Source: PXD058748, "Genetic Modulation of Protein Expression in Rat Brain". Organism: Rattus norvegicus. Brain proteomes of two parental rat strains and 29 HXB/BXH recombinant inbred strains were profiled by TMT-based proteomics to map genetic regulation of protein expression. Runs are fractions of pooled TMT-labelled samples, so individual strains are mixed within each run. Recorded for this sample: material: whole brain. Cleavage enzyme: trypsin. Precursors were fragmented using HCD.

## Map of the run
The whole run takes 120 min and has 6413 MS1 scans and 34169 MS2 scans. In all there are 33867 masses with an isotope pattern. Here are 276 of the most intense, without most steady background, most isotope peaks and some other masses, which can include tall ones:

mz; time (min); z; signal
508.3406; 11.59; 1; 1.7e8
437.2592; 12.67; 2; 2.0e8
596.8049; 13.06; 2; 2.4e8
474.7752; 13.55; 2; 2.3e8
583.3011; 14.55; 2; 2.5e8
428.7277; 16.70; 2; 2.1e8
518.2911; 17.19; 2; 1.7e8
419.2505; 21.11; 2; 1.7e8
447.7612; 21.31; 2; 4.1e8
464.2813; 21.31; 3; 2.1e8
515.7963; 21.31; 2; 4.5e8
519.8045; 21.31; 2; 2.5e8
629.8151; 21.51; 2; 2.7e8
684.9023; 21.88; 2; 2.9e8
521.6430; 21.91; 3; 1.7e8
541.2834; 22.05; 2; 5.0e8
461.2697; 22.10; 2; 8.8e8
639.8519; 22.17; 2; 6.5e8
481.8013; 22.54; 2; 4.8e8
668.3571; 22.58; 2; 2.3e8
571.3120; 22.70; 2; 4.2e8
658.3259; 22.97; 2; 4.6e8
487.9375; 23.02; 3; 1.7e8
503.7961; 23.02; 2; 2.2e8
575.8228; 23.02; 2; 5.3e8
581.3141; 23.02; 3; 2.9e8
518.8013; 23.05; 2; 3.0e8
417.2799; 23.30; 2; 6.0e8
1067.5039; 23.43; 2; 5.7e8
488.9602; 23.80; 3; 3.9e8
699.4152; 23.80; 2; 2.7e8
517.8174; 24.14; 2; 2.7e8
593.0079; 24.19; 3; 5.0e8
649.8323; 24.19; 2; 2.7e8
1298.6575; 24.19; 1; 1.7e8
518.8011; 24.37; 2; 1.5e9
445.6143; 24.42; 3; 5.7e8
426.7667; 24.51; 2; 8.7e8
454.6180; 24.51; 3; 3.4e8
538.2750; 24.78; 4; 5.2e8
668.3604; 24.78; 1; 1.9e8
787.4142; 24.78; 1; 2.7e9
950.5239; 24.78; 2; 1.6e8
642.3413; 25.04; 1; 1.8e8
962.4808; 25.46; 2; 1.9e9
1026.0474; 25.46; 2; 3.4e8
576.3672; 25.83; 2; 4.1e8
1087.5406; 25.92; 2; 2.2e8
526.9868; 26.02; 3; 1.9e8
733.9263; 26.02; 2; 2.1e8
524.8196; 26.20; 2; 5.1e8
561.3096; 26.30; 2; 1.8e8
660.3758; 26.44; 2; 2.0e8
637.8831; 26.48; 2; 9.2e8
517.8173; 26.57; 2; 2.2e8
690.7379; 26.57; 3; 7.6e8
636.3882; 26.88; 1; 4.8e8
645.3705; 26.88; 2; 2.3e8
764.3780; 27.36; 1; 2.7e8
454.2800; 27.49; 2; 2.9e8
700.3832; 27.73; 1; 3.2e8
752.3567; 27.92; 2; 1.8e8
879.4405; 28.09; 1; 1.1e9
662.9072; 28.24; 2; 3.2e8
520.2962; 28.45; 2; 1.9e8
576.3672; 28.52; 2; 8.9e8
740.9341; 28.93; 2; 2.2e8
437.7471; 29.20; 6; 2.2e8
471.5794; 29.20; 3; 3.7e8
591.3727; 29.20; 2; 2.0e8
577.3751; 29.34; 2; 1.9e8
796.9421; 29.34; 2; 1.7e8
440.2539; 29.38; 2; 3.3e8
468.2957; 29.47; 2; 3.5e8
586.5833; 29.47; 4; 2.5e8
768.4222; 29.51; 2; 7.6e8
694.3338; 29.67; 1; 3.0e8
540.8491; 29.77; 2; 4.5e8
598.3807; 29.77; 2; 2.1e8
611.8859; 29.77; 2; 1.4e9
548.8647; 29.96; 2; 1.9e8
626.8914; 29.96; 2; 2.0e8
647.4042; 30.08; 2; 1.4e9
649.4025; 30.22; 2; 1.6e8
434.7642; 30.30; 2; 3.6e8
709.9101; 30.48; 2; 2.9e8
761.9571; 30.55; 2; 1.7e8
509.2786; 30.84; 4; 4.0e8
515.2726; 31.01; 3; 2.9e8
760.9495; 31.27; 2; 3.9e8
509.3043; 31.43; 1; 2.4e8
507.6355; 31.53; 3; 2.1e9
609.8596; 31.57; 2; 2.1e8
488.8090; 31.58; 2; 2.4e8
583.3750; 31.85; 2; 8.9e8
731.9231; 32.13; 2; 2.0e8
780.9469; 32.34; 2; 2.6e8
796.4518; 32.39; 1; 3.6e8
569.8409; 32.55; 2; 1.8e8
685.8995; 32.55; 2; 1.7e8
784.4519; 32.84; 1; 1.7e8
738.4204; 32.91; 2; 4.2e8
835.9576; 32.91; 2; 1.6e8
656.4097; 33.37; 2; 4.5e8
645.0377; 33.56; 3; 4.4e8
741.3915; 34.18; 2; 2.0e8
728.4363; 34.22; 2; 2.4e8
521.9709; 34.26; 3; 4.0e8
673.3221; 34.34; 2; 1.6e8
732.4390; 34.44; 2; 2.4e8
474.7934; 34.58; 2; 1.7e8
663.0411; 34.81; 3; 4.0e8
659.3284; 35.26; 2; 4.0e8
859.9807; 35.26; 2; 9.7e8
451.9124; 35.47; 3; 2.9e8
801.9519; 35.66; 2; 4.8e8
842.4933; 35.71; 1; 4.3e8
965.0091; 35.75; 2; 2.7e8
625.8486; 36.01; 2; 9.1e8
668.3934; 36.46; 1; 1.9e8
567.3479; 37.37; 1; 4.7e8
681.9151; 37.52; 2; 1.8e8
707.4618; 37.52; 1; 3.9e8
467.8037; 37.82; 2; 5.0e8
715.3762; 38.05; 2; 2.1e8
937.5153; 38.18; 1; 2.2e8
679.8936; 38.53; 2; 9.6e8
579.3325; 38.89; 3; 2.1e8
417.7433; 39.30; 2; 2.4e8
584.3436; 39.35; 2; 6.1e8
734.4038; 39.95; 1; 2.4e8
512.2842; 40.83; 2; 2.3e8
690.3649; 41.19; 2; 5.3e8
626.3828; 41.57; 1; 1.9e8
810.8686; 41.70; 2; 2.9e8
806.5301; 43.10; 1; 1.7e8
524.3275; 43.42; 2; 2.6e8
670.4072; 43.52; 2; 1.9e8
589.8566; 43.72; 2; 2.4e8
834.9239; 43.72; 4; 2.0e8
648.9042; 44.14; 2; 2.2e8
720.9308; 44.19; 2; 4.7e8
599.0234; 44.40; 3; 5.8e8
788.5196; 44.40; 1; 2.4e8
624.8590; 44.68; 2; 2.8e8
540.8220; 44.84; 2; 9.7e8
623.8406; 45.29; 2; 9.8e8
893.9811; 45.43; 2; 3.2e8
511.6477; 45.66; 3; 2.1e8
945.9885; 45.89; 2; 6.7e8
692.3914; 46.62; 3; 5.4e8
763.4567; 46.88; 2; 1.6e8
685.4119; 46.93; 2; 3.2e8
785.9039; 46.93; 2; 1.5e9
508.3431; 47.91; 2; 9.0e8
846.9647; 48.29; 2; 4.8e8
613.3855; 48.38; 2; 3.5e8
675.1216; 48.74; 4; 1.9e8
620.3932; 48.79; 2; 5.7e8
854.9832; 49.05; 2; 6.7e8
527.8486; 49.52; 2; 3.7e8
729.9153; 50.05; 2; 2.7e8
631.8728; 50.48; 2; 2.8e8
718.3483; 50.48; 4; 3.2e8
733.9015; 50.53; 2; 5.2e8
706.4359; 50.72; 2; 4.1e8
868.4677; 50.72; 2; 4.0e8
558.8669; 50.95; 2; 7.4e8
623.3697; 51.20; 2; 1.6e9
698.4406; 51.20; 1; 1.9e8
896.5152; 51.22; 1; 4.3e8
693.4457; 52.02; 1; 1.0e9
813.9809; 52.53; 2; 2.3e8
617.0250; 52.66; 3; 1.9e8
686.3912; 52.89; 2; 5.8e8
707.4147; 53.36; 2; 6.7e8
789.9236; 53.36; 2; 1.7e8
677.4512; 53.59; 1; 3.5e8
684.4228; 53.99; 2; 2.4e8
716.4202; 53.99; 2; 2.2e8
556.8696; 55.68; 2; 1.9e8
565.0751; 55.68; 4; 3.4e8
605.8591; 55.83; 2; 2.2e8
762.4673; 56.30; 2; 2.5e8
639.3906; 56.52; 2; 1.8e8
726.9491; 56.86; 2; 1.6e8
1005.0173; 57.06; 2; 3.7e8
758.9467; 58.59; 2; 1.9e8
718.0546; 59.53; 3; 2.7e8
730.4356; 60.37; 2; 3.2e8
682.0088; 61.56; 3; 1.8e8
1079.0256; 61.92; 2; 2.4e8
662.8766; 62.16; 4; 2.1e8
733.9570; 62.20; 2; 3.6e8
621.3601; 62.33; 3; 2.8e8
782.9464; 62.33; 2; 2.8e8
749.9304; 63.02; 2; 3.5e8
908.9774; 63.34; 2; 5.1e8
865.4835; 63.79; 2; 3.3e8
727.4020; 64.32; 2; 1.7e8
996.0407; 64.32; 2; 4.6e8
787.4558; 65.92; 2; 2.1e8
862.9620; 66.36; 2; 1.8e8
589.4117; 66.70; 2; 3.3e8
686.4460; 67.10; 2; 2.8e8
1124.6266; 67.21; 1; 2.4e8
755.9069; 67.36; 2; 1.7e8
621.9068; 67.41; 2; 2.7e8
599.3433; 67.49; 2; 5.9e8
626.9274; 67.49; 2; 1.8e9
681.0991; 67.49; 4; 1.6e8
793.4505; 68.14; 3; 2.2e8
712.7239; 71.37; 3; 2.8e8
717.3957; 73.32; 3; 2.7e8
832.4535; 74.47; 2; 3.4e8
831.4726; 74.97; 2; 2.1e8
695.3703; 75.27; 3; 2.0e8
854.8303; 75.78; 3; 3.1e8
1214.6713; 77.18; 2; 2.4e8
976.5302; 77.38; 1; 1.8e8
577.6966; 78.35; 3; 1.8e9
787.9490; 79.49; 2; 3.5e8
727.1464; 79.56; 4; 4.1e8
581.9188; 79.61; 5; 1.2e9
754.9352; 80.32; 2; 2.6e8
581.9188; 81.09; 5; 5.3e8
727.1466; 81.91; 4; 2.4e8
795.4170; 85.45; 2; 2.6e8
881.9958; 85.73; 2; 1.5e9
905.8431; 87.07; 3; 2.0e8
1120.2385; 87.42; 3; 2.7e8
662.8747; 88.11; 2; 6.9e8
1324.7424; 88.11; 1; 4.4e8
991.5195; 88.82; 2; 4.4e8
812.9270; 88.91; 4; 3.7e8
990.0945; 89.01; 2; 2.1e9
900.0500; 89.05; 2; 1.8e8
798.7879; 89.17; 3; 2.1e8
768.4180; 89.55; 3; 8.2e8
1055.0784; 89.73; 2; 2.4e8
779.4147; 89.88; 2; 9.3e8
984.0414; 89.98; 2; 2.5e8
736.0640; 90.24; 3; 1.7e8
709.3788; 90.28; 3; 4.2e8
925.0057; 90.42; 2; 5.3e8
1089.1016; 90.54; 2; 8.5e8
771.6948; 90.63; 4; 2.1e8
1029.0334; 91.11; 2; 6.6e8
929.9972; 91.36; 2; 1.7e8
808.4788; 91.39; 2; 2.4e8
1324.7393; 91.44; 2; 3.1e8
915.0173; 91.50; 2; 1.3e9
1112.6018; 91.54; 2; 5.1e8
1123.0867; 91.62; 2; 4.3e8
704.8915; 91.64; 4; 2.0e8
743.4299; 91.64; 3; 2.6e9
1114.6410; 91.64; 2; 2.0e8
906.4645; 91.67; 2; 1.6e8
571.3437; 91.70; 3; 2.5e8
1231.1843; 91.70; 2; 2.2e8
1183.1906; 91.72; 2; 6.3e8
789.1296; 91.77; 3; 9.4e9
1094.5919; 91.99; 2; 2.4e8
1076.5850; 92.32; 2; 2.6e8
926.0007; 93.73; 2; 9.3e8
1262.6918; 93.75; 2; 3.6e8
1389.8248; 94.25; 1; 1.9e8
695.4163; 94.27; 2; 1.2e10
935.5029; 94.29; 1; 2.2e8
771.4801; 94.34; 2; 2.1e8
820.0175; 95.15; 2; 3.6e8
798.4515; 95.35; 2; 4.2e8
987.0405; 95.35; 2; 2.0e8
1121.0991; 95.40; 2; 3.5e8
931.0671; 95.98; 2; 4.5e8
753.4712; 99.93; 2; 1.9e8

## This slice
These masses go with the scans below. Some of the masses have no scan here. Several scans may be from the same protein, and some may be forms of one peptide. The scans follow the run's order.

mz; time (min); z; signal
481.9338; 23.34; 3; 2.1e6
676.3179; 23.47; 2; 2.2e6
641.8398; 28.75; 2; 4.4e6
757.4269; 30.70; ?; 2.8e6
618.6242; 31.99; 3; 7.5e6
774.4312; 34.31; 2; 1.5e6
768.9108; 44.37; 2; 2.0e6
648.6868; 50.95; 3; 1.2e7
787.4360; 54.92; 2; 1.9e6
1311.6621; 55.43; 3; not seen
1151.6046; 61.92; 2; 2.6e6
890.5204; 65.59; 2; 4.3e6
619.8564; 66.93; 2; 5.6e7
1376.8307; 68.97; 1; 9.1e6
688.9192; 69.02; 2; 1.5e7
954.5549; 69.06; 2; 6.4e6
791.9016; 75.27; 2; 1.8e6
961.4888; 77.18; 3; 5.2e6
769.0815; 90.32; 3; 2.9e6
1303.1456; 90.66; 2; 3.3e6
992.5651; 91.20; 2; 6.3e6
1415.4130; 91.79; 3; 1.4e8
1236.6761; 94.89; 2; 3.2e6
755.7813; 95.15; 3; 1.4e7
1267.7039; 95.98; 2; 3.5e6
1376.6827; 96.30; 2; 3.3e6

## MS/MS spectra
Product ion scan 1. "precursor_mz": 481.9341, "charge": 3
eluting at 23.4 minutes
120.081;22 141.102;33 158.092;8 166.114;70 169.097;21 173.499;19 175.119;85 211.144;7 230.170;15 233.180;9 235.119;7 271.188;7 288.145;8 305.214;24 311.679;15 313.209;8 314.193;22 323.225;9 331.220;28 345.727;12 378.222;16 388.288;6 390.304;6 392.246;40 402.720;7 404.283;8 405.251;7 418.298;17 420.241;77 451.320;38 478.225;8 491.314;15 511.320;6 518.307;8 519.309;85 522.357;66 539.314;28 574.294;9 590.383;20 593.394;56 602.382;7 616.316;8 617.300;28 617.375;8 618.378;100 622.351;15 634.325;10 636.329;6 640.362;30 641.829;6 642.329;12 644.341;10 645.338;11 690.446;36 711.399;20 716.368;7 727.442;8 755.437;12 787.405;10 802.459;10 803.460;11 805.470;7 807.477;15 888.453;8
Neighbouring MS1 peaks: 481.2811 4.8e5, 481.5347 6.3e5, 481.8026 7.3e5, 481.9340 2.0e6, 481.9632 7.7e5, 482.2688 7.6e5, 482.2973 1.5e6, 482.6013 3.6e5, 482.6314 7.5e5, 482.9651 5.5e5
Fragment annotation: 175.119 -> y1 | 331.220 -> y2 | 166.114 -> y2^2 | 634.325 -> y5 | 402.720 -> y7^2 | 392.246 -> b1 | 539.314 -> b2 | 640.362 -> b3 | 711.399 -> b4 | 158.092 -> y1-17 | 313.209 -> y2-18 | 314.193 -> y2-17 | 616.316 -> y5-18 | 617.300 -> y5-17 | 716.368 -> y6-17 | 787.405 -> y7-17 | 888.453 -> y8-17 | 622.351 -> b3-18 | 511.320 -> a2 | 120.081 -> immonium F | 305.214 -> intact tag
Potential peptides: {"[+304.2071]-SFTAVSTDRR": "99%"}

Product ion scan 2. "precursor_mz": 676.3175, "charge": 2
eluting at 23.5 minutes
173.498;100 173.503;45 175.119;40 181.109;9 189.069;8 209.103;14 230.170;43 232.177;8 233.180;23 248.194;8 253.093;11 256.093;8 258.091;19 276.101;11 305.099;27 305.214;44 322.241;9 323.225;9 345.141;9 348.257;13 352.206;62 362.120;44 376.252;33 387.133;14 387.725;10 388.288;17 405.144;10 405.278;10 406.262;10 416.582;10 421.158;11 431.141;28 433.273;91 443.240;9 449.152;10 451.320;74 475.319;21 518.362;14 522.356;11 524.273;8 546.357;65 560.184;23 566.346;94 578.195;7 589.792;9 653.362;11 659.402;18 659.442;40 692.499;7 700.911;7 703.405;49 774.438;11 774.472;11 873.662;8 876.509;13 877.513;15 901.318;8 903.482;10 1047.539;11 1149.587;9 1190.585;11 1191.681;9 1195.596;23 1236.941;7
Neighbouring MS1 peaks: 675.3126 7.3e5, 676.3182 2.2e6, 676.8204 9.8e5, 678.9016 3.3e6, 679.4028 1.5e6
Fragment annotation: 451.320 -> y1 | 566.346 -> y2 | 703.405 -> y3 | 774.438 -> y4 | 387.725 -> y4^2 | 903.482 -> y5 | 1047.539 -> y7 | 524.273 -> y7^2 | 589.792 -> y8^2 | 305.099 -> b2 | 362.120 -> b3 | 449.152 -> b4 | 578.195 -> b5 | 901.318 -> b8 | 443.240 -> y5-18^2 | 431.141 -> b4-18 | 560.184 -> b5-18 | 421.158 -> a4 | 258.091 -> int(MGS-18) | 276.101 -> int(MGS) | 345.141 -> int(GSEA) | 405.144 -> int(MGSE) | 305.214 -> intact tag
Potential peptides: {"[+42.0106]-MMGSEAHDK[+304.2071]": "99%"}

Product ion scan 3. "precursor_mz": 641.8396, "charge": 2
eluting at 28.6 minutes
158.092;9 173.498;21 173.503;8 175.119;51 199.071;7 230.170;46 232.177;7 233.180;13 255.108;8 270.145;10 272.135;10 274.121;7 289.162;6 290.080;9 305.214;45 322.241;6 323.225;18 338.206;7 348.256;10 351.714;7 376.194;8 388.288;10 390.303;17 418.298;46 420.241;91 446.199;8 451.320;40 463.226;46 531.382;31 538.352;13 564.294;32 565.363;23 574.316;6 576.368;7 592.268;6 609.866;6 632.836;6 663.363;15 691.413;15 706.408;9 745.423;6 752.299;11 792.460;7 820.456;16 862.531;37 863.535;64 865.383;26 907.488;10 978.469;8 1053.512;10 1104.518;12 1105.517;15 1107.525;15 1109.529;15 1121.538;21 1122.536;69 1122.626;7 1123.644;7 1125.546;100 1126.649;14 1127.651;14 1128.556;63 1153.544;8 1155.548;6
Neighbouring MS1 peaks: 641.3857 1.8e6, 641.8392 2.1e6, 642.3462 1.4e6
Fragment annotation: 175.119 -> y1 | 289.162 -> y2 | 376.194 -> y3 | 463.226 -> y4 | 592.268 -> y5 | 752.299 -> y6 | 865.383 -> y7 | 418.298 -> b1 | 531.382 -> b2 | 691.413 -> b3 | 820.456 -> b4 | 907.488 -> b5 | 158.092 -> y1-17 | 272.135 -> y2-17 | 446.199 -> y4-17 | 390.303 -> a1 | 792.460 -> a4 | 632.836 -> prec-18^2 | 305.214 -> intact tag
Potential peptides: {"[+304.2071]-LLC[+57.0215]ESSNR": "99%"}

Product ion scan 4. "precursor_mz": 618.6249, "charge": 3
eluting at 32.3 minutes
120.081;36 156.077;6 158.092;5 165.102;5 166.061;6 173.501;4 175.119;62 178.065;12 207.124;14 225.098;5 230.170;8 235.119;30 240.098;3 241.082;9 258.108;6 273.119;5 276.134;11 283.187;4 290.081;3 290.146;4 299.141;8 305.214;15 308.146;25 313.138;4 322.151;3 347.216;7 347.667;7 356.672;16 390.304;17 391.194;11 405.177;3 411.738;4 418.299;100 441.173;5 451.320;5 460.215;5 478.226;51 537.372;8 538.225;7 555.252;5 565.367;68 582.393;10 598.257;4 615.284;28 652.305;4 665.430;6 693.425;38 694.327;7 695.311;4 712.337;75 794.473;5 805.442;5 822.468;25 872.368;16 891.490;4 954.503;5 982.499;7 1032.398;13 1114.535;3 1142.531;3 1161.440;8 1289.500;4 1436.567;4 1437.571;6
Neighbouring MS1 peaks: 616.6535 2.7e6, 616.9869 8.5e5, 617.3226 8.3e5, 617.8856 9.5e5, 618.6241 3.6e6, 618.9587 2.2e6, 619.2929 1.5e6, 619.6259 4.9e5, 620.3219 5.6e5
Fragment annotation: 175.119 -> y1 | 290.146 -> y2 | 391.194 -> y3 | 478.226 -> y4 | 615.284 -> y5 | 308.146 -> y5^2 | 712.337 -> y6 | 356.672 -> y6^2 | 872.368 -> y7 | 1032.398 -> y8 | 1161.440 -> y9 | 1289.500 -> y10 | 1436.567 -> y11 | 418.299 -> b1 | 565.367 -> b2 | 693.425 -> b3 | 822.468 -> b4 | 982.499 -> b5 | 1142.531 -> b6 | 158.092 -> y1-17 | 273.119 -> y2-17 | 460.215 -> y4-18 | 598.257 -> y5-17 | 299.141 -> y5-18^2 | 694.327 -> y6-18 | 695.311 -> y6-17 | 347.667 -> y6-18^2 | 805.442 -> b4-17 | 390.304 -> a1 | 537.372 -> a2 | 665.430 -> a3 | 794.473 -> a4 | 954.503 -> a5 | 1114.535 -> a6 | 207.124 -> int(PH-28) | 225.098 -> int(HS) | 235.119 -> int(PH) | 240.098 -> int(QE-18) | 258.108 -> int(QE) | 276.134 -> int(FQ) | 290.081 -> int(EC[+57.0215]) | 322.151 -> int(PHS) | 405.177 -> int(FQE) | 441.173 -> int(HSTD) | 538.225 -> int(PHSTD) | 120.081 -> immonium F | 305.214 -> intact tag | 1437.571 -> y11 13C
Potential peptides: {"[+304.2071]-LFQEC[+57.0215]C[+57.0215]PHSTDR": "99%"}

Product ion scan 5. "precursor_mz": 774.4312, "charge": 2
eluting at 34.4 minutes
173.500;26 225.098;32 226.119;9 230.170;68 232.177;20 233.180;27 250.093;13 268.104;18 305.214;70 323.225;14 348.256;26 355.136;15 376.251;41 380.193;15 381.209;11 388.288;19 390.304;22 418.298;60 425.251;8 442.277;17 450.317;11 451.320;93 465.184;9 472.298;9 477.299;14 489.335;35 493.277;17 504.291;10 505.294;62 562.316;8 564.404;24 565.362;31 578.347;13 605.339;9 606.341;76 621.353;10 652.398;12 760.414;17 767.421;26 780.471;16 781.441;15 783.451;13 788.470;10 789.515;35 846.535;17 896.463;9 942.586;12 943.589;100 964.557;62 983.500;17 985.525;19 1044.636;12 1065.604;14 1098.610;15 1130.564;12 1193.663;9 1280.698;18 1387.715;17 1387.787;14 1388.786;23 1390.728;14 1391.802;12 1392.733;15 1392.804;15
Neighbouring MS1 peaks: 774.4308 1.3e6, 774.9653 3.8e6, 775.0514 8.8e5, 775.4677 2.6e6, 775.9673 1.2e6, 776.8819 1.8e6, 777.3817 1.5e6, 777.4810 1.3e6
Fragment annotation: 451.320 -> y1 | 565.362 -> y2 | 767.421 -> y4 | 896.463 -> y5 | 1130.564 -> y7 | 418.298 -> b1 | 489.335 -> b2 | 652.398 -> b3 | 781.441 -> b4 | 983.500 -> b6 | 390.304 -> a1 | 305.214 -> intact tag
Potential peptides: {"[+304.2071]-LAYESDNK[+304.2071]": "99%"}
Likely interfering peptide: [+304.2071]-AETPGPQIK[+304.2071], 2+, precursor 774.97. Ions: 505.294 -> b2 | 564.404 -> y2 | 606.341 -> b3 | 760.414 -> b5 | 789.515 -> y4 | 846.535 -> y5 | 943.589 -> y6 | 985.525 -> b7 | 1044.636 -> y7 | 1098.610 -> b8

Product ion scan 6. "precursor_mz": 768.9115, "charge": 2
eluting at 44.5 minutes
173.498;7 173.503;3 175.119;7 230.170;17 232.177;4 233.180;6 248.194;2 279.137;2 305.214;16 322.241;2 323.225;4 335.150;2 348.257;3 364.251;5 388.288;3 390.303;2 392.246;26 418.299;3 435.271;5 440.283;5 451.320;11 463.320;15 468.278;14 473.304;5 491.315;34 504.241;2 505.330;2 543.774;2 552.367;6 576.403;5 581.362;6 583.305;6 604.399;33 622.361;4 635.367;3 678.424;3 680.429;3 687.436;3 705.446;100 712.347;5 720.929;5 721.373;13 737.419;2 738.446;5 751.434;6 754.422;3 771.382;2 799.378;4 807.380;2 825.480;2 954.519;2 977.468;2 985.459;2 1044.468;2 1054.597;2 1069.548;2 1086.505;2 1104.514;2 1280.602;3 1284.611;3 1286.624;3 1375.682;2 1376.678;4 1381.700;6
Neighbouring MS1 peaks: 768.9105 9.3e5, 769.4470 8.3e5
Fragment annotation: 451.320 -> y1 | 552.367 -> y2 | 738.446 -> y3 | 825.480 -> y4 | 954.519 -> y5 | 1069.548 -> y6 | 468.278 -> b1 | 583.305 -> b2 | 712.347 -> b3 | 799.378 -> b4 | 985.459 -> b5 | 1086.505 -> b6 | 440.283 -> a1 | 771.382 -> a4 | 305.214 -> intact tag
Potential peptides: {"[+304.2071]-YDESWTK[+304.2071]": "90%"}

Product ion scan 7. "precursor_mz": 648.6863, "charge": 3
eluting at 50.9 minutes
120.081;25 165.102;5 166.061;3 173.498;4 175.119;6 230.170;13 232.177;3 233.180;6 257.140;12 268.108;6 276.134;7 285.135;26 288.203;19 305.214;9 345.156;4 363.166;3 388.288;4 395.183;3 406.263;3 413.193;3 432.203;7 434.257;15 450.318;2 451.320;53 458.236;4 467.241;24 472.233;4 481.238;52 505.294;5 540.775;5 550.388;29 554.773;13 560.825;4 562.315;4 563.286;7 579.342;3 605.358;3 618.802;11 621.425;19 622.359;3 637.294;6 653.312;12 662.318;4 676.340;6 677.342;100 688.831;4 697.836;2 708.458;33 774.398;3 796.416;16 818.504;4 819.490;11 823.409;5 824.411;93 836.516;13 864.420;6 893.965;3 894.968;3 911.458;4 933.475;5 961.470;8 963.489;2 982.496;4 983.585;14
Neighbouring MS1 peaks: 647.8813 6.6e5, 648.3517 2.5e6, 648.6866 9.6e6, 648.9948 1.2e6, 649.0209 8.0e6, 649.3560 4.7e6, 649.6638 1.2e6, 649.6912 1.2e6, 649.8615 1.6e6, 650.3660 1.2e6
Fragment annotation: 451.320 -> y1 | 550.388 -> y2 | 621.425 -> y3 | 708.458 -> y4 | 836.516 -> y5 | 983.585 -> y6 | 560.825 -> y7^2 | 434.257 -> b1 | 505.294 -> b2 | 562.315 -> b3 | 677.342 -> b4 | 824.411 -> b5 | 961.470 -> b6 | 481.238 -> b6^2 | 554.773 -> b7^2 | 618.802 -> b8^2 | 662.318 -> b9^2 | 697.836 -> b10^2 | 818.504 -> y5-18 | 819.490 -> y5-17 | 472.233 -> b6-18^2 | 653.312 -> b9-18^2 | 688.831 -> b10-18^2 | 406.263 -> a1 | 796.416 -> a5 | 933.475 -> a6 | 257.140 -> int(FH-28) | 276.134 -> int(FQ) | 285.135 -> int(FH) | 345.156 -> int(FQS-18) | 363.166 -> int(FQS) | 413.193 -> int(HFQ) | 432.203 -> int(FHF) | 120.081 -> immonium F | 305.214 -> intact tag
Potential peptides: {"[+304.2071]-EAGDFHFQSAVK[+304.2071]": "99%"}

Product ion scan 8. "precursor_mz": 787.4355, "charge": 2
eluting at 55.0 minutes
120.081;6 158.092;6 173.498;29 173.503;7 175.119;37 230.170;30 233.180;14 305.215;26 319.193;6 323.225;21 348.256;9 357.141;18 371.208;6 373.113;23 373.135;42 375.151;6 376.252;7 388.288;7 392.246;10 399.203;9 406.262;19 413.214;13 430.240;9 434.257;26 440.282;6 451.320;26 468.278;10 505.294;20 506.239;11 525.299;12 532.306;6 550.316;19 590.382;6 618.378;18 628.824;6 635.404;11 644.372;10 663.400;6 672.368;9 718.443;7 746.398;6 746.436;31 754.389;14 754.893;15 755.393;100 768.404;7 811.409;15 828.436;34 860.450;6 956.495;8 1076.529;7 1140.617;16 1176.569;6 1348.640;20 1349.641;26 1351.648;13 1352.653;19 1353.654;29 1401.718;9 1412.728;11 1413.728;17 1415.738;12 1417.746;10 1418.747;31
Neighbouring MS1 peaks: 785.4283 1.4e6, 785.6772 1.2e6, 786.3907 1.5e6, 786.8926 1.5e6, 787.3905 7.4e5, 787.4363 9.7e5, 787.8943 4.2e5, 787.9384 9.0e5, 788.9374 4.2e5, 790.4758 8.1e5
Fragment annotation: 175.119 -> y1 | 430.240 -> y4 | 828.436 -> y8 | 956.495 -> y9 | 1140.617 -> y11 | 434.257 -> b1 | 505.294 -> b2 | 618.378 -> b3 | 746.436 -> b4 | 158.092 -> y1-17 | 413.214 -> y4-17 | 811.409 -> y8-17 | 406.262 -> a1 | 590.382 -> a3 | 718.443 -> a4 | 399.203 -> int(PPGF) | 120.081 -> immonium F | 305.215 -> intact tag
Potential peptides: {"[+304.2071]-EALQPPGFPSAR": "99%"}

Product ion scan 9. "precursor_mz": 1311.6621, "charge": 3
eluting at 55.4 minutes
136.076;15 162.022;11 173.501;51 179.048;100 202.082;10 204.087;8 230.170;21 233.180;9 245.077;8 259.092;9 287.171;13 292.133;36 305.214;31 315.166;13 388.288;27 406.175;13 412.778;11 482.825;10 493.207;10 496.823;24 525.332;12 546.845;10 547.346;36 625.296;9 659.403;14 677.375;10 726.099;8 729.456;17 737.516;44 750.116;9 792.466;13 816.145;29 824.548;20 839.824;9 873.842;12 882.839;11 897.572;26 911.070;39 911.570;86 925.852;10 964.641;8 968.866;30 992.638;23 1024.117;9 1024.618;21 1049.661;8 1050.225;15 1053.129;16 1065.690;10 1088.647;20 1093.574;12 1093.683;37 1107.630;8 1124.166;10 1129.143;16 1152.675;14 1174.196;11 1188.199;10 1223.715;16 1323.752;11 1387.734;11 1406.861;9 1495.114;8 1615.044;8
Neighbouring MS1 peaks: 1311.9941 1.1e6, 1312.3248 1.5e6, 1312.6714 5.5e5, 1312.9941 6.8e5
Fragment annotation: 179.048 -> y1 | 292.133 -> y2 | 406.175 -> y4 | 493.207 -> y5 | 737.516 -> b1 | 824.548 -> b2 | 412.778 -> b2^2 | 992.638 -> b4 | 496.823 -> b4^2 | 1093.683 -> b5 | 547.346 -> b5^2 | 911.570 -> b9^2 | 1024.618 -> b11^2 | 1053.129 -> b12^2 | 1088.647 -> b13^2 | 1124.166 -> b14^2 | 1152.675 -> b15^2 | 1188.199 -> b16^2 | 1223.715 -> b17^2 | 1323.752 -> b19^2 | 964.641 -> a4 | 1065.690 -> a5 | 202.082 -> int(SGG) | 245.077 -> int(ED) | 259.092 -> int(EE) | 315.166 -> int(SGGL) | 659.403 -> int(K[+304.2071]PE) | 729.456 -> int(PQAK[+304.2071]) | 136.076 -> immonium Y | 305.214 -> intact tag
Potential peptides: {"[+304.2071]-K[+304.2071]SPATPQAK[+304.2071]PEGAAGAAAEEEEDEYSGGLC[+57.0215]": "99%"}

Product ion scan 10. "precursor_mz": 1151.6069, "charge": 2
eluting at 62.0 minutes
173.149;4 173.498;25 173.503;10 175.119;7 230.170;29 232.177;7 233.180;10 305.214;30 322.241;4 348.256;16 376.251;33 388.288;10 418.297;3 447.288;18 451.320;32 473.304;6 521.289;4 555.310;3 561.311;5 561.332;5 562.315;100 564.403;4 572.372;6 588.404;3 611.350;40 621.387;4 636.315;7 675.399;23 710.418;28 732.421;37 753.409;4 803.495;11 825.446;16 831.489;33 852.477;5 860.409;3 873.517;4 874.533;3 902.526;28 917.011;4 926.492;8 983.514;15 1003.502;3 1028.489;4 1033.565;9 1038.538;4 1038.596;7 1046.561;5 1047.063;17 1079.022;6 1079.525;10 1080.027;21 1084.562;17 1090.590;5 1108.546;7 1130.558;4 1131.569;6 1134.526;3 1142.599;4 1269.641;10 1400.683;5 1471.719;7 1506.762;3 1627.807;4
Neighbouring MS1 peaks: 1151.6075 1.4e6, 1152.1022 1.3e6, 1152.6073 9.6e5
Fragment annotation: 451.320 -> y1 | 611.350 -> y2 | 710.418 -> y3 | 825.446 -> y4 | 926.492 -> y5 | 983.514 -> y6 | 1084.562 -> y7 | 1269.641 -> y9 | 1400.683 -> y10 | 1471.719 -> y11 | 1627.807 -> y13 | 376.251 -> b1 | 447.288 -> b2 | 562.315 -> b3 | 675.399 -> b4 | 732.421 -> b5 | 831.489 -> b6 | 902.526 -> b7 | 1033.565 -> b8 | 1090.590 -> b9 | 348.256 -> a1 | 803.495 -> a6 | 874.533 -> a7 | 1142.599 -> prec-18^2 | 305.214 -> intact tag
Potential peptides: {"[+304.2071]-AADIGVAMGQTGTDVC[+57.0215]K[+304.2071]": "99%"}

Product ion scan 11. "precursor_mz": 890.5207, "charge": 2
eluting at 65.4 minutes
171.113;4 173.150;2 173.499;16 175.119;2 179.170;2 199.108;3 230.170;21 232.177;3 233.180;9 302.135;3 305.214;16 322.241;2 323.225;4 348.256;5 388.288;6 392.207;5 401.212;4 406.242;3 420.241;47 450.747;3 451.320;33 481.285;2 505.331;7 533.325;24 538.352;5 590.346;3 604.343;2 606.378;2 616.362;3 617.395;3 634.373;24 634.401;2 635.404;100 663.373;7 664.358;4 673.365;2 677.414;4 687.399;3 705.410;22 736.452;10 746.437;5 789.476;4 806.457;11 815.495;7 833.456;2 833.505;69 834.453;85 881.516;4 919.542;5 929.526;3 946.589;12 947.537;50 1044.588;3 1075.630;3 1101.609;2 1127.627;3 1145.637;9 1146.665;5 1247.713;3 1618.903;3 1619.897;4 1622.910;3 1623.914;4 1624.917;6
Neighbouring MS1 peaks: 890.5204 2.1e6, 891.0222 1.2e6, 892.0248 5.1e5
Fragment annotation: 451.320 -> y1 | 538.352 -> y2 | 635.404 -> y3 | 736.452 -> y4 | 833.505 -> y5 | 946.589 -> y6 | 1075.630 -> y7 | 1146.665 -> y8 | 1247.713 -> y9 | 420.241 -> b1 | 533.325 -> b2 | 634.373 -> b3 | 705.410 -> b4 | 834.453 -> b5 | 947.537 -> b6 | 1044.588 -> b7 | 1145.637 -> b8 | 617.395 -> y3-18 | 815.495 -> y5-18 | 616.362 -> b3-18 | 687.399 -> b4-18 | 929.526 -> b6-18 | 1127.627 -> b8-18 | 505.331 -> a2 | 606.378 -> a3 | 677.414 -> a4 | 806.457 -> a5 | 919.542 -> a6 | 881.516 -> prec-18^2 | 171.113 -> int(PT-28) | 199.108 -> int(PT) | 302.135 -> int(TAE) | 305.214 -> intact tag
Potential peptides: {"[+304.2071]-DITAELPTPSK[+304.2071]": "99%"}

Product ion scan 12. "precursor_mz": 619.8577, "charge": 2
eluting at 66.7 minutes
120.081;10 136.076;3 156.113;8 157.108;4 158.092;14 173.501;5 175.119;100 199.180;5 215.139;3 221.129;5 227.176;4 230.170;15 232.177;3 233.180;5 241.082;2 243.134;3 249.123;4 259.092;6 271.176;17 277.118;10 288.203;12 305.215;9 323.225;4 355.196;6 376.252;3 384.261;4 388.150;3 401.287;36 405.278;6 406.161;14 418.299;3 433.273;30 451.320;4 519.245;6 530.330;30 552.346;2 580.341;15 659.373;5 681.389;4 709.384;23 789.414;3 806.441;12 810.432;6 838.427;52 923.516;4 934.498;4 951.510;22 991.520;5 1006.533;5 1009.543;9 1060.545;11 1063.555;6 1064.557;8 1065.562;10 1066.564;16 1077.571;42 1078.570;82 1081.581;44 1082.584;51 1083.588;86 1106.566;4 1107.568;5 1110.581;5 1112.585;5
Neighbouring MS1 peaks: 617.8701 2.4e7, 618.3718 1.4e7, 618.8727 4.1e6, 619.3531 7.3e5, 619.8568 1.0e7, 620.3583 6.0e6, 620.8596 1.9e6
Fragment annotation: 175.119 -> y1 | 288.203 -> y2 | 401.287 -> y3 | 530.330 -> y4 | 659.373 -> y5 | 806.441 -> y6 | 433.273 -> b1 | 580.341 -> b2 | 709.384 -> b3 | 838.427 -> b4 | 951.510 -> b5 | 157.108 -> y1-18 | 158.092 -> y1-17 | 271.176 -> y2-17 | 384.261 -> y3-17 | 789.414 -> y6-17 | 405.278 -> a1 | 552.346 -> a2 | 681.389 -> a3 | 810.432 -> a4 | 923.516 -> a5 | 199.180 -> int(LL-28) | 215.139 -> int(EL-28) | 227.176 -> int(LL) | 241.082 -> int(EE-18) | 243.134 -> int(EL) | 249.123 -> int(FE-28) | 259.092 -> int(EE) | 277.118 -> int(FE) | 388.150 -> int(FEE-18) | 406.161 -> int(FEE) | 519.245 -> int(FEEL) | 120.081 -> immonium F | 305.215 -> intact tag
Potential peptides: {"[+304.2071]-QFEELLR": "99%"}

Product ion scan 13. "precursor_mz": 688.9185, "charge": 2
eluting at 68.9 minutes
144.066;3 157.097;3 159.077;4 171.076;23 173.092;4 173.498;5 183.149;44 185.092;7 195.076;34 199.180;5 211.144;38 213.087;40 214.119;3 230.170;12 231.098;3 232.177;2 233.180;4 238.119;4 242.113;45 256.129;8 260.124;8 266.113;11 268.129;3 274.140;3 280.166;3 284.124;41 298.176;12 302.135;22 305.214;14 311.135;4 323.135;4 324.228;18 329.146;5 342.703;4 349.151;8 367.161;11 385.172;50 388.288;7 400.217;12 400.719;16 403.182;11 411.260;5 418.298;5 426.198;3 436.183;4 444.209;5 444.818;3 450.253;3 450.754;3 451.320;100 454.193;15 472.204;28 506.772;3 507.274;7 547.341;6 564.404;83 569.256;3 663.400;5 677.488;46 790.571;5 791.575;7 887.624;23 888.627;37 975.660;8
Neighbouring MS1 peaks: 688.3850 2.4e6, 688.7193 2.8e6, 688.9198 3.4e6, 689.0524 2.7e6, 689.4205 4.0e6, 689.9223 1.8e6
Fragment annotation: 451.320 -> y1 | 564.404 -> y2 | 677.488 -> y3 | 790.571 -> y4 | 887.624 -> y5 | 144.066 -> b1 | 231.098 -> b2 | 302.135 -> b3 | 403.182 -> b4 | 213.087 -> b2-18 | 284.124 -> b3-18 | 385.172 -> b4-18 | 472.204 -> b5-18 | 569.256 -> b6-18 | 274.140 -> a3 | 157.097 -> int(SP-28) | 159.077 -> int(SA) | 173.092 -> int(AT) | 183.149 -> int(PI-28) | 185.092 -> int(SP) | 211.144 -> int(PI) | 242.113 -> int(SAT-18) | 260.124 -> int(SAT) | 280.166 -> int(SPI-18) | 298.176 -> int(SPI) | 324.228 -> int(PII) | 411.260 -> int(SPII) | 305.214 -> intact tag
Potential peptides: {"[+42.0106]-TSATSPIILK[+304.2071]": "99%"}

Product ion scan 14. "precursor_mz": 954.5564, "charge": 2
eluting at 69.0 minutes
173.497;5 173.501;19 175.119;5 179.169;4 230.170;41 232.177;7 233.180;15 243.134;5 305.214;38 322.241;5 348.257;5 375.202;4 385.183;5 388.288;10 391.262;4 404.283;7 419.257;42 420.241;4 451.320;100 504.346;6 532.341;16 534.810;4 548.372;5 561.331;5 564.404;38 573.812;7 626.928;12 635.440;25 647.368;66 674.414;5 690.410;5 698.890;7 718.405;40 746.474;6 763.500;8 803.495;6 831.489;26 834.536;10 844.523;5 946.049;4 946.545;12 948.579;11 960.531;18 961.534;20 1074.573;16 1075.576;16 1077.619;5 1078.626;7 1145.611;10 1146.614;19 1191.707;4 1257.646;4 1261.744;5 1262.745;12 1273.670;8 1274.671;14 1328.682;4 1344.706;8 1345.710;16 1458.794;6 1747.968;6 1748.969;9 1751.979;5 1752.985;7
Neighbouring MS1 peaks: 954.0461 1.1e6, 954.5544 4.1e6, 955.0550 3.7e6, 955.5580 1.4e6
Fragment annotation: 451.320 -> y1 | 564.404 -> y2 | 635.440 -> y3 | 763.500 -> y4 | 834.536 -> y5 | 948.579 -> y6 | 1077.619 -> y7 | 1261.744 -> y9 | 419.257 -> b1 | 532.341 -> b2 | 647.368 -> b3 | 718.405 -> b4 | 831.489 -> b5 | 960.531 -> b6 | 1074.573 -> b7 | 1145.611 -> b8 | 1273.670 -> b9 | 1344.706 -> b10 | 746.474 -> y4-17 | 391.262 -> a1 | 504.346 -> a2 | 690.410 -> a4 | 803.495 -> a5 | 946.049 -> prec-17^2 | 243.134 -> int(LE) | 385.183 -> int(NAQA) | 305.214 -> intact tag | 961.534 -> b6 13C | 1075.576 -> b7 13C
Potential peptides: {"[+304.2071]-NLDALENAQAIK[+304.2071]": "99%"}

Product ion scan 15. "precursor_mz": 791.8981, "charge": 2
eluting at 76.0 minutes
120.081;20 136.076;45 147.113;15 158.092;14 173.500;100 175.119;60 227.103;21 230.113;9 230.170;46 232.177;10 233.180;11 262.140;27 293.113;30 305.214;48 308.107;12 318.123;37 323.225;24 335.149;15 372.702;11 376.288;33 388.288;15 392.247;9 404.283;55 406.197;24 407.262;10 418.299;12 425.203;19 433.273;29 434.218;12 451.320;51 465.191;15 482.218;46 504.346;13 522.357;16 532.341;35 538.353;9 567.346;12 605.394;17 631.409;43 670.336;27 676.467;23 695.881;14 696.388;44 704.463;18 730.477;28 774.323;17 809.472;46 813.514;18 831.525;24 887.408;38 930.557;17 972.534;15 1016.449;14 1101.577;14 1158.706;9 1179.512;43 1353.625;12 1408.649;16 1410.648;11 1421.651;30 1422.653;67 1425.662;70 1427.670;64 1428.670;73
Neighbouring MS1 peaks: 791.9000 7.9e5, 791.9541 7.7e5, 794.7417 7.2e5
Fragment annotation: 175.119 -> y1 | 335.149 -> y2 | 482.218 -> y3 | 774.323 -> y5 | 887.408 -> y6 | 1016.449 -> y7 | 1179.512 -> y8 | 404.283 -> b1 | 567.346 -> b2 | 696.388 -> b3 | 809.472 -> b4 | 972.534 -> b5 | 1101.577 -> b6 | 158.092 -> y1-17 | 318.123 -> y2-17 | 465.191 -> y3-17 | 376.288 -> a1 | 406.197 -> int(YEI) | 120.081 -> immonium F | 136.076 -> immonium Y | 305.214 -> intact tag
Potential peptides: {"[+304.2071]-VYEIYEFC[+57.0215]R": "99%"}

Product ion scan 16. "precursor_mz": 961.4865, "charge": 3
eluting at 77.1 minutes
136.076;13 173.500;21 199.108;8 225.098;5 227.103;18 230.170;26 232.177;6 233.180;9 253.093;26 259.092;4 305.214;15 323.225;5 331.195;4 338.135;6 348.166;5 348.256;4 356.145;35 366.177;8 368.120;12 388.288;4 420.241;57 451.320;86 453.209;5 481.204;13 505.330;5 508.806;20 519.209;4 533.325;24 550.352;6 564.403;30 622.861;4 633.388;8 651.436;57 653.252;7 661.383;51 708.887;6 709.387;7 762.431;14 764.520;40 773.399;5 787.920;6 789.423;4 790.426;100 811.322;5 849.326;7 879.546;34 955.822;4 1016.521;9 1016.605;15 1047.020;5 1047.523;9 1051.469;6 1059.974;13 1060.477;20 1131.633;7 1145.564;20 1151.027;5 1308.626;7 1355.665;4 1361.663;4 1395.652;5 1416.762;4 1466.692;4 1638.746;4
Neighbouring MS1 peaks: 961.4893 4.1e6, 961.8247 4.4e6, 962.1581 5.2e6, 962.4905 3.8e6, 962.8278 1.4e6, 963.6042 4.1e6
Fragment annotation: 451.320 -> y1 | 564.403 -> y2 | 651.436 -> y3 | 764.520 -> y4 | 879.546 -> y5 | 1016.605 -> y6 | 508.806 -> y6^2 | 1131.633 -> y7 | 622.861 -> y8^2 | 1416.762 -> y10 | 708.887 -> y10^2 | 787.920 -> y12^2 | 1047.020 -> y16^2 | 420.241 -> b1 | 533.325 -> b2 | 661.383 -> b3 | 790.426 -> b4 | 1016.521 -> b6 | 1145.564 -> b7 | 1308.626 -> b8 | 1395.652 -> b9 | 1466.692 -> b10 | 1638.746 -> b12 | 1059.974 -> b16^2 | 773.399 -> b4-17 | 1051.469 -> b16-17^2 | 1151.027 -> b18-18^2 | 505.330 -> a2 | 633.388 -> a3 | 762.431 -> a4 | 955.822 -> prec-17^3 | 199.108 -> int(EP-28) | 225.098 -> int(DH-28) | 227.103 -> int(EP) | 253.093 -> int(DH) | 259.092 -> int(EE) | 338.135 -> int(EPE-18) | 356.145 -> int(EPE) | 366.177 -> int(LDH) | 368.120 -> int(DHD) | 453.209 -> int(HDLS) | 481.204 -> int(DLDH) | 519.209 -> int(PEEY) | 136.076 -> immonium Y | 305.214 -> intact tag | 709.387 -> y10^2 13C | 1047.523 -> y16^2 13C | 1060.477 -> b16^2 13C
Potential peptides: {"[+304.2071]-DLQEPEEYSAGDLDHDLSIK[+304.2071]": "99%"}

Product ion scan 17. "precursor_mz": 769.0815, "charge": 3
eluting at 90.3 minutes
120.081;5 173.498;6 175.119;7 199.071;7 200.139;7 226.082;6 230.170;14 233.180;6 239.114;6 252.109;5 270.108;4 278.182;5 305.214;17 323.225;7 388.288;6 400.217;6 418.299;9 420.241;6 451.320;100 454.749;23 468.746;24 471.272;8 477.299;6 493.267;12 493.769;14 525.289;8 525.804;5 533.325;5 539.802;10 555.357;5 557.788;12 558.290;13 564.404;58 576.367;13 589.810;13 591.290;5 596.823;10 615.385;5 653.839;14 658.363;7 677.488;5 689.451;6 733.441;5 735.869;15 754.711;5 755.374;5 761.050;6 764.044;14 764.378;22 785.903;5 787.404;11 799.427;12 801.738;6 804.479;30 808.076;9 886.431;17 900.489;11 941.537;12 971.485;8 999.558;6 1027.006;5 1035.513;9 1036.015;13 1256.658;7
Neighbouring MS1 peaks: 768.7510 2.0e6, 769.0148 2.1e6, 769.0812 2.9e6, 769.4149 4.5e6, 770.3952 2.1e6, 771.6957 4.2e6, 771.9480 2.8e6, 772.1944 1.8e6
Fragment annotation: 175.119 -> y1 | 658.363 -> y7 | 787.404 -> y8 | 900.489 -> y9 | 999.558 -> y10 | 1256.658 -> y12 | 418.299 -> b1 | 555.357 -> b2 | 278.182 -> b2^2 | 799.427 -> b4 | 400.217 -> b4^2 | 468.746 -> b5^2 | 525.289 -> b6^2 | 589.810 -> b7^2 | 653.839 -> b8^2 | 305.214 -> intact tag
Potential peptides: {"[+304.2071]-LHEDHLEQVLEAAAQAAR": "99%"}

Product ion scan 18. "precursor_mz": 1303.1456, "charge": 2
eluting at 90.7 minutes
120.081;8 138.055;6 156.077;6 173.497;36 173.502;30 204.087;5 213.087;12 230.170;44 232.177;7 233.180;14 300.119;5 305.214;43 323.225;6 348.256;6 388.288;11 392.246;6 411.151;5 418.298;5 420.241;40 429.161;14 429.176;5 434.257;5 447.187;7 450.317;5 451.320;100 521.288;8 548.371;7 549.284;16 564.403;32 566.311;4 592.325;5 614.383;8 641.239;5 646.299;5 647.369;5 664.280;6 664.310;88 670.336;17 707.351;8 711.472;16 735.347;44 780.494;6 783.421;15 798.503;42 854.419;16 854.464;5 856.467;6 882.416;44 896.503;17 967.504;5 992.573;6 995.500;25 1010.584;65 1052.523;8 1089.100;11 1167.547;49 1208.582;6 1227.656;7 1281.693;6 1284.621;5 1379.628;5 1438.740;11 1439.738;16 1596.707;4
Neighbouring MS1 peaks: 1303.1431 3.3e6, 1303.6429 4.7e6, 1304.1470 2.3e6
Fragment annotation: 451.320 -> y1 | 564.403 -> y2 | 711.472 -> y3 | 798.503 -> y4 | 1010.584 -> y6 | 1438.740 -> y10 | 420.241 -> b1 | 549.284 -> b2 | 664.310 -> b3 | 735.347 -> b4 | 882.416 -> b5 | 995.500 -> b6 | 1052.523 -> b7 | 1167.547 -> b8 | 1379.628 -> b10 | 780.494 -> y4-18 | 896.503 -> y5-17 | 992.573 -> y6-18 | 646.299 -> b3-18 | 392.246 -> a1 | 521.288 -> a2 | 707.351 -> a4 | 854.419 -> a5 | 967.504 -> a6 | 213.087 -> int(DP) | 300.119 -> int(PDS) | 429.161 -> int(DPDT) | 447.187 -> int(PDSF) | 641.239 -> int(PDTDPD) | 120.081 -> immonium F | 305.214 -> intact tag | 1439.738 -> y10 13C
Potential peptides: {"[+304.2071]-DEDAFLGDPDTDPDSFLK[+304.2071]": "99%"}

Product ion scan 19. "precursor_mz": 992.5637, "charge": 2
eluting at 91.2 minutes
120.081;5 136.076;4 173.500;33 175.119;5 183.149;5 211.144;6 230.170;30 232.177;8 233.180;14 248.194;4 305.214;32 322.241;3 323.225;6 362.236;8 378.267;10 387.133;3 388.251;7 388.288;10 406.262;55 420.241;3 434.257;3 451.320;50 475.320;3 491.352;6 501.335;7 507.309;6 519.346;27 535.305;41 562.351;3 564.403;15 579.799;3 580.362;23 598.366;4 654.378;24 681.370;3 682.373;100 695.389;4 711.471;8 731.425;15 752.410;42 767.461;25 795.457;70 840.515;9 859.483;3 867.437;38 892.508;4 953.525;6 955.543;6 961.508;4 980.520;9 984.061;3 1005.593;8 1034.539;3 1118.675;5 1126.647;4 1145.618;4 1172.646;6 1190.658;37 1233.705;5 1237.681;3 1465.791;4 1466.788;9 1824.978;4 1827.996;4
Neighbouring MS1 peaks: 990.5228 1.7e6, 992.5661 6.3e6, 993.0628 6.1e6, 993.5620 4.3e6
Fragment annotation: 451.320 -> y1 | 564.403 -> y2 | 711.471 -> y3 | 840.515 -> y4 | 955.543 -> y5 | 1465.791 -> y10 | 406.262 -> b1 | 519.346 -> b2 | 731.425 -> b4 | 859.483 -> b5 | 501.335 -> b2-18 | 378.267 -> a1 | 491.352 -> a2 | 984.061 -> prec-17^2 | 120.081 -> immonium F | 305.214 -> intact tag
Potential peptides: {"[+304.2071]-TLPDQGLDEFLK[+304.2071]": "99%"}
Likely interfering peptide: [+304.2071]-TEFIPLLDGDEK[+304.2071], 2+, precursor 993.06. Ions: 535.305 -> b2 | 580.362 -> y2 | 682.373 -> b3 | 695.389 -> y3 | 752.410 -> y4 | 795.457 -> b4 | 867.437 -> y5 | 892.508 -> b5 | 980.520 -> y6 | 1005.593 -> b6 | 1118.675 -> b7 | 1190.658 -> y8 | 1233.705 -> b8

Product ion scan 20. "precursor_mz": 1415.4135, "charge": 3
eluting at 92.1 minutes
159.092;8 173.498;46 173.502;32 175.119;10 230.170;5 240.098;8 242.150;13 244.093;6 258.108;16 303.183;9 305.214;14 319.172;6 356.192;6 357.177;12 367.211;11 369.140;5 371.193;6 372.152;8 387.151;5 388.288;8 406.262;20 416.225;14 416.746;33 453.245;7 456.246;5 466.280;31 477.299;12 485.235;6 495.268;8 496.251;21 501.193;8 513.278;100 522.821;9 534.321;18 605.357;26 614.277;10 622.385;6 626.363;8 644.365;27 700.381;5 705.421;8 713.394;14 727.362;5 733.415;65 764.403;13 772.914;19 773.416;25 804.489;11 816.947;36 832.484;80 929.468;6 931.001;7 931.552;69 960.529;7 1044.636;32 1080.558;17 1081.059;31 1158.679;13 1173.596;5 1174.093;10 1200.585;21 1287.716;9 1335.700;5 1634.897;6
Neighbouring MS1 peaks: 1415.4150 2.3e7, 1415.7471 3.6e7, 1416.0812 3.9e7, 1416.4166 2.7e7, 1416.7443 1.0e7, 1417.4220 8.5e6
Fragment annotation: 175.119 -> y1 | 319.172 -> y3 | 416.225 -> y4 | 513.278 -> y5 | 626.363 -> y6 | 713.394 -> y7 | 929.468 -> y9 | 1200.585 -> y12 | 816.947 -> y13^2 | 931.001 -> y15^2 | 1080.558 -> y18^2 | 1173.596 -> y19^2 | 406.262 -> b1 | 477.299 -> b2 | 534.321 -> b3 | 605.357 -> b4 | 733.415 -> b5 | 832.484 -> b6 | 931.552 -> b7 | 1044.636 -> b8 | 1158.679 -> b9 | 1287.716 -> b10 | 495.268 -> y5-18 | 496.251 -> y5-17 | 705.421 -> a5 | 804.489 -> a6 | 240.098 -> int(EQ-18) | 242.150 -> int(LQ) | 244.093 -> int(NE) | 258.108 -> int(EQ) | 356.192 -> int(GAQV) | 357.177 -> int(LNE) | 369.140 -> int(EQE-18) | 371.193 -> int(QEL) | 372.152 -> int(NEQ) | 387.151 -> int(EQE) | 456.246 -> int(VLNE) | 485.235 -> int(LNEQ) | 501.193 -> int(NEQE) | 960.529 -> int(PSDLDK[+304.2071]) | 159.092 -> immonium W | 305.214 -> intact tag | 1081.059 -> y18^2 13C | 1174.093 -> y19^2 13C
Potential peptides: {"[+304.2071]-TAGAQVVLNEQELQLWPSDLDK[+304.2071]PSSSESLPPGSR": "99%"}

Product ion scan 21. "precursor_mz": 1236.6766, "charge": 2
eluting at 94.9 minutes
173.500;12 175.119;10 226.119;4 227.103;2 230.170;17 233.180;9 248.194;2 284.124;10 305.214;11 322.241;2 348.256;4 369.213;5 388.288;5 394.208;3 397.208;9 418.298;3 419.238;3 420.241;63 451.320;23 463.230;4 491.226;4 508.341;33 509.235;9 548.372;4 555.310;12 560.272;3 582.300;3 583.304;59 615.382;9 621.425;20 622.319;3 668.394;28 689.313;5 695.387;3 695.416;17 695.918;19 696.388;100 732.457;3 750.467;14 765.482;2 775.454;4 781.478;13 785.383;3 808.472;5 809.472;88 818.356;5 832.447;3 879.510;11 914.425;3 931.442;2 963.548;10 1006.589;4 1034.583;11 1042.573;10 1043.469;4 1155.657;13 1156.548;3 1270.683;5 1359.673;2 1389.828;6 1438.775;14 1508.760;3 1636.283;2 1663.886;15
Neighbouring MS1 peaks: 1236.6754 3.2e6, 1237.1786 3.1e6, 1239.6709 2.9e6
Fragment annotation: 451.320 -> y1 | 508.341 -> y2 | 621.425 -> y3 | 750.467 -> y4 | 879.510 -> y5 | 1042.573 -> y6 | 1155.657 -> y7 | 1270.683 -> y8 | 1438.775 -> y10 | 1663.886 -> y13 | 832.447 -> y13^2 | 420.241 -> b1 | 583.304 -> b2 | 696.388 -> b3 | 809.472 -> b4 | 963.548 -> b6 | 1034.583 -> b7 | 732.457 -> y4-18 | 555.310 -> a2 | 668.394 -> a3 | 781.478 -> a4 | 1006.589 -> a7 | 226.119 -> int(PGA) | 284.124 -> int(PAD) | 394.208 -> int(PGAPA) | 397.208 -> int(PADL) | 509.235 -> int(PGAPAD) | 560.272 -> int(PADLY) | 689.313 -> int(PADLYE) | 305.214 -> intact tag
Potential peptides: {"[+304.2071]-DYLLPGAPADLYEELGK[+304.2071]": "99%"}

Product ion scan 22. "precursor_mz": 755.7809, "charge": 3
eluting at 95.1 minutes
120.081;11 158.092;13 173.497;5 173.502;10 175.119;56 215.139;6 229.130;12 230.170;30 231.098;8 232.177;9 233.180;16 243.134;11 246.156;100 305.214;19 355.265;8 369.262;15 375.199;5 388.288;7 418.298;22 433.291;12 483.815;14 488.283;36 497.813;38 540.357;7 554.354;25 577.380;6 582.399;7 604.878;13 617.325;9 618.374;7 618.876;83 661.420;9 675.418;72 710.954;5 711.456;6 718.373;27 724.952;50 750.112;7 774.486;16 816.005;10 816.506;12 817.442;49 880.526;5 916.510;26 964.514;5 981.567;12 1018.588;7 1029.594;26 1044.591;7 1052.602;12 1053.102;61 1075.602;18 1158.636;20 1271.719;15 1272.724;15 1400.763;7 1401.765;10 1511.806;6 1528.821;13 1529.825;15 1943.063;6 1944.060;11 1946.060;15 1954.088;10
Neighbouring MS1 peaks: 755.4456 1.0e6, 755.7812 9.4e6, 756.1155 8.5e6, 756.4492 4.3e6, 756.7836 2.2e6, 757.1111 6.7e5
Fragment annotation: 175.119 -> y1 | 246.156 -> y2 | 375.199 -> y3 | 488.283 -> y4 | 617.325 -> y5 | 718.373 -> y6 | 817.442 -> y7 | 916.510 -> y8 | 1029.594 -> y9 | 1158.636 -> y10 | 1271.719 -> y11 | 1400.763 -> y12 | 1528.821 -> y13 | 369.262 -> b1^2 | 433.291 -> b2^2 | 497.813 -> b3^2 | 554.354 -> b4^2 | 618.876 -> b5^2 | 675.418 -> b6^2 | 724.952 -> b7^2 | 774.486 -> b8^2 | 158.092 -> y1-17 | 229.130 -> y2-17 | 1511.806 -> y13-17 | 816.005 -> b9-18^2 | 880.526 -> b10-18^2 | 750.112 -> prec-17^3 | 215.139 -> int(EL-28) | 231.098 -> int(TE) | 243.134 -> int(EL) | 305.214 -> intact tag | 816.506 -> b9-18^2 13C | 1272.724 -> y11 13C | 1401.765 -> y12 13C | 1529.825 -> y13 13C
Potential peptides: {"[+304.2071]-K[+304.2071]QELELVVTELEAR": "99%"}

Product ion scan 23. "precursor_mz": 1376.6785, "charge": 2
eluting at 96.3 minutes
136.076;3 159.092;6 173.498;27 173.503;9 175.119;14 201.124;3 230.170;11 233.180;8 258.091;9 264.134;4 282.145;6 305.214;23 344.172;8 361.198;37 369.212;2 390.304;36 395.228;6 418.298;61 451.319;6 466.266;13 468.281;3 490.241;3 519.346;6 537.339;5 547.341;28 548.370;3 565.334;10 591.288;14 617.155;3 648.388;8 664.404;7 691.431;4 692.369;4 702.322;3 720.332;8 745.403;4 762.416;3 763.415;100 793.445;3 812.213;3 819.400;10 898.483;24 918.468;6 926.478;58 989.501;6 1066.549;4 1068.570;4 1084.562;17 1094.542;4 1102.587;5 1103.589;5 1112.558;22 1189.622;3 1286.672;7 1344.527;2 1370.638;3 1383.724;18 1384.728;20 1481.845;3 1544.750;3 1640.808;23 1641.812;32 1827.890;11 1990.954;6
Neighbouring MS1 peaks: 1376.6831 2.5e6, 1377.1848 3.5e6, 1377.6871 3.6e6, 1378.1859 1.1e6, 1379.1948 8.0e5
Fragment annotation: 175.119 -> y1 | 361.198 -> y2 | 490.241 -> y3 | 591.288 -> y4 | 720.332 -> y5 | 819.400 -> y6 | 918.468 -> y7 | 989.501 -> y8 | 1102.587 -> y9 | 1189.622 -> y10 | 1286.672 -> y11 | 1383.724 -> y12 | 692.369 -> y12^2 | 1640.808 -> y14 | 418.298 -> b1 | 547.341 -> b2 | 648.388 -> b3 | 763.415 -> b4 | 926.478 -> b5 | 1112.558 -> b6 | 344.172 -> y2-17 | 702.322 -> y5-18 | 745.403 -> b4-18 | 1094.542 -> b6-18 | 390.304 -> a1 | 519.346 -> a2 | 898.483 -> a5 | 1084.562 -> a6 | 201.124 -> int(SL) | 258.091 -> int(PC[+57.0215]) | 264.134 -> int(PPS-18) | 282.145 -> int(PPS) | 369.212 -> int(PSLA) | 395.228 -> int(PPSL) | 466.266 -> int(PPSLA) | 468.281 -> int(PSLAV) | 565.334 -> int(PPSLAV) | 136.076 -> immonium Y | 159.092 -> immonium W | 305.214 -> intact tag | 1103.589 -> y9 13C | 1384.728 -> y12 13C | 1641.812 -> y14 13C
Potential peptides: {"[+304.2071]-IETDYWPC[+57.0215]PPSLAVVETEWR": "99%"}

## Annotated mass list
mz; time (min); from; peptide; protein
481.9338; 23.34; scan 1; [+304.2071]-SFTAVSTDRR; Lgi2
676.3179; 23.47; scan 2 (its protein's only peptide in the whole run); [+42.0106]-MMGSEAHDK[+304.2071]; Slc25a51 (rests on one peptide)
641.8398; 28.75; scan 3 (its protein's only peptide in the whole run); [+304.2071]-LLC[+57.0215]ESSNR; Als2 (rests on one peptide)
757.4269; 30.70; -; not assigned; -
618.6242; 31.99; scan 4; [+304.2071]-LFQEC[+57.0215]C[+57.0215]PHSTDR; Hnrnpk
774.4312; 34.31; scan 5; [+304.2071]-LAYESDNK[+304.2071]; Ttc19
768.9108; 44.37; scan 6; [+304.2071]-YDESWTK[+304.2071]; Lgi2
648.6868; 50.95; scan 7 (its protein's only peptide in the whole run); [+304.2071]-EAGDFHFQSAVK[+304.2071]; Ptpn23 (rests on one peptide)
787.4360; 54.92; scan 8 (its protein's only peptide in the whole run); [+304.2071]-EALQPPGFPSAR; Ipo13 (rests on one peptide)
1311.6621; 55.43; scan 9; [+304.2071]-K[+304.2071]SPATPQAK[+304.2071]PEGAAGAAAEEEEDEYSGGLC[+57.0215]; Napg
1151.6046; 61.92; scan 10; [+304.2071]-AADIGVAMGQTGTDVC[+57.0215]K[+304.2071]; Atp2c1
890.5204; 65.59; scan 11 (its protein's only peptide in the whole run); [+304.2071]-DITAELPTPSK[+304.2071]; Aftph (rests on one peptide)
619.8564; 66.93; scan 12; [+304.2071]-QFEELLR; Glrx3
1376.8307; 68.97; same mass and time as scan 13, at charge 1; [+42.0106]-TSATSPIILK[+304.2071]; Ctnna2
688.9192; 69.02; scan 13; [+42.0106]-TSATSPIILK[+304.2071]; Ctnna2
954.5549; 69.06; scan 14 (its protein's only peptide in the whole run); [+304.2071]-NLDALENAQAIK[+304.2071]; Nlrx1 (rests on one peptide)
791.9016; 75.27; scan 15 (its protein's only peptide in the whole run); [+304.2071]-VYEIYEFC[+57.0215]R; Ube3a (rests on one peptide)
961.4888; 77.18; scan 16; [+304.2071]-DLQEPEEYSAGDLDHDLSIK[+304.2071]; Shroom2
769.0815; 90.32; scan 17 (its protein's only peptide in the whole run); [+304.2071]-LHEDHLEQVLEAAAQAAR; Exosc4 (rests on one peptide)
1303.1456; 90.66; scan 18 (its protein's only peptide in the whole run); [+304.2071]-DEDAFLGDPDTDPDSFLK[+304.2071]; Ggt7 (rests on one peptide)
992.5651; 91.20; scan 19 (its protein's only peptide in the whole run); [+304.2071]-TLPDQGLDEFLK[+304.2071]; Cyp4f1 (rests on one peptide)
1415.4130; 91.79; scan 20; [+304.2071]-TAGAQVVLNEQELQLWPSDLDK[+304.2071]PSSSESLPPGSR; Cnp
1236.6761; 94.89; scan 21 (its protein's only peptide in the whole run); [+304.2071]-DYLLPGAPADLYEELGK[+304.2071]; Dipk1b (rests on one peptide)
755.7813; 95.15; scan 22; [+304.2071]-K[+304.2071]QELELVVTELEAR; Myh14
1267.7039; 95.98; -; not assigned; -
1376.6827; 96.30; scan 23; [+304.2071]-IETDYWPC[+57.0215]PPSLAVVETEWR; Dmtn

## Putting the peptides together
- Scans 1 and 6: 2 peptides of Leucine-rich repeat LGI family, member 2 (Lgi2, B5DF14). These scans cover residues 302-308 and 509-518 of its 542 residues.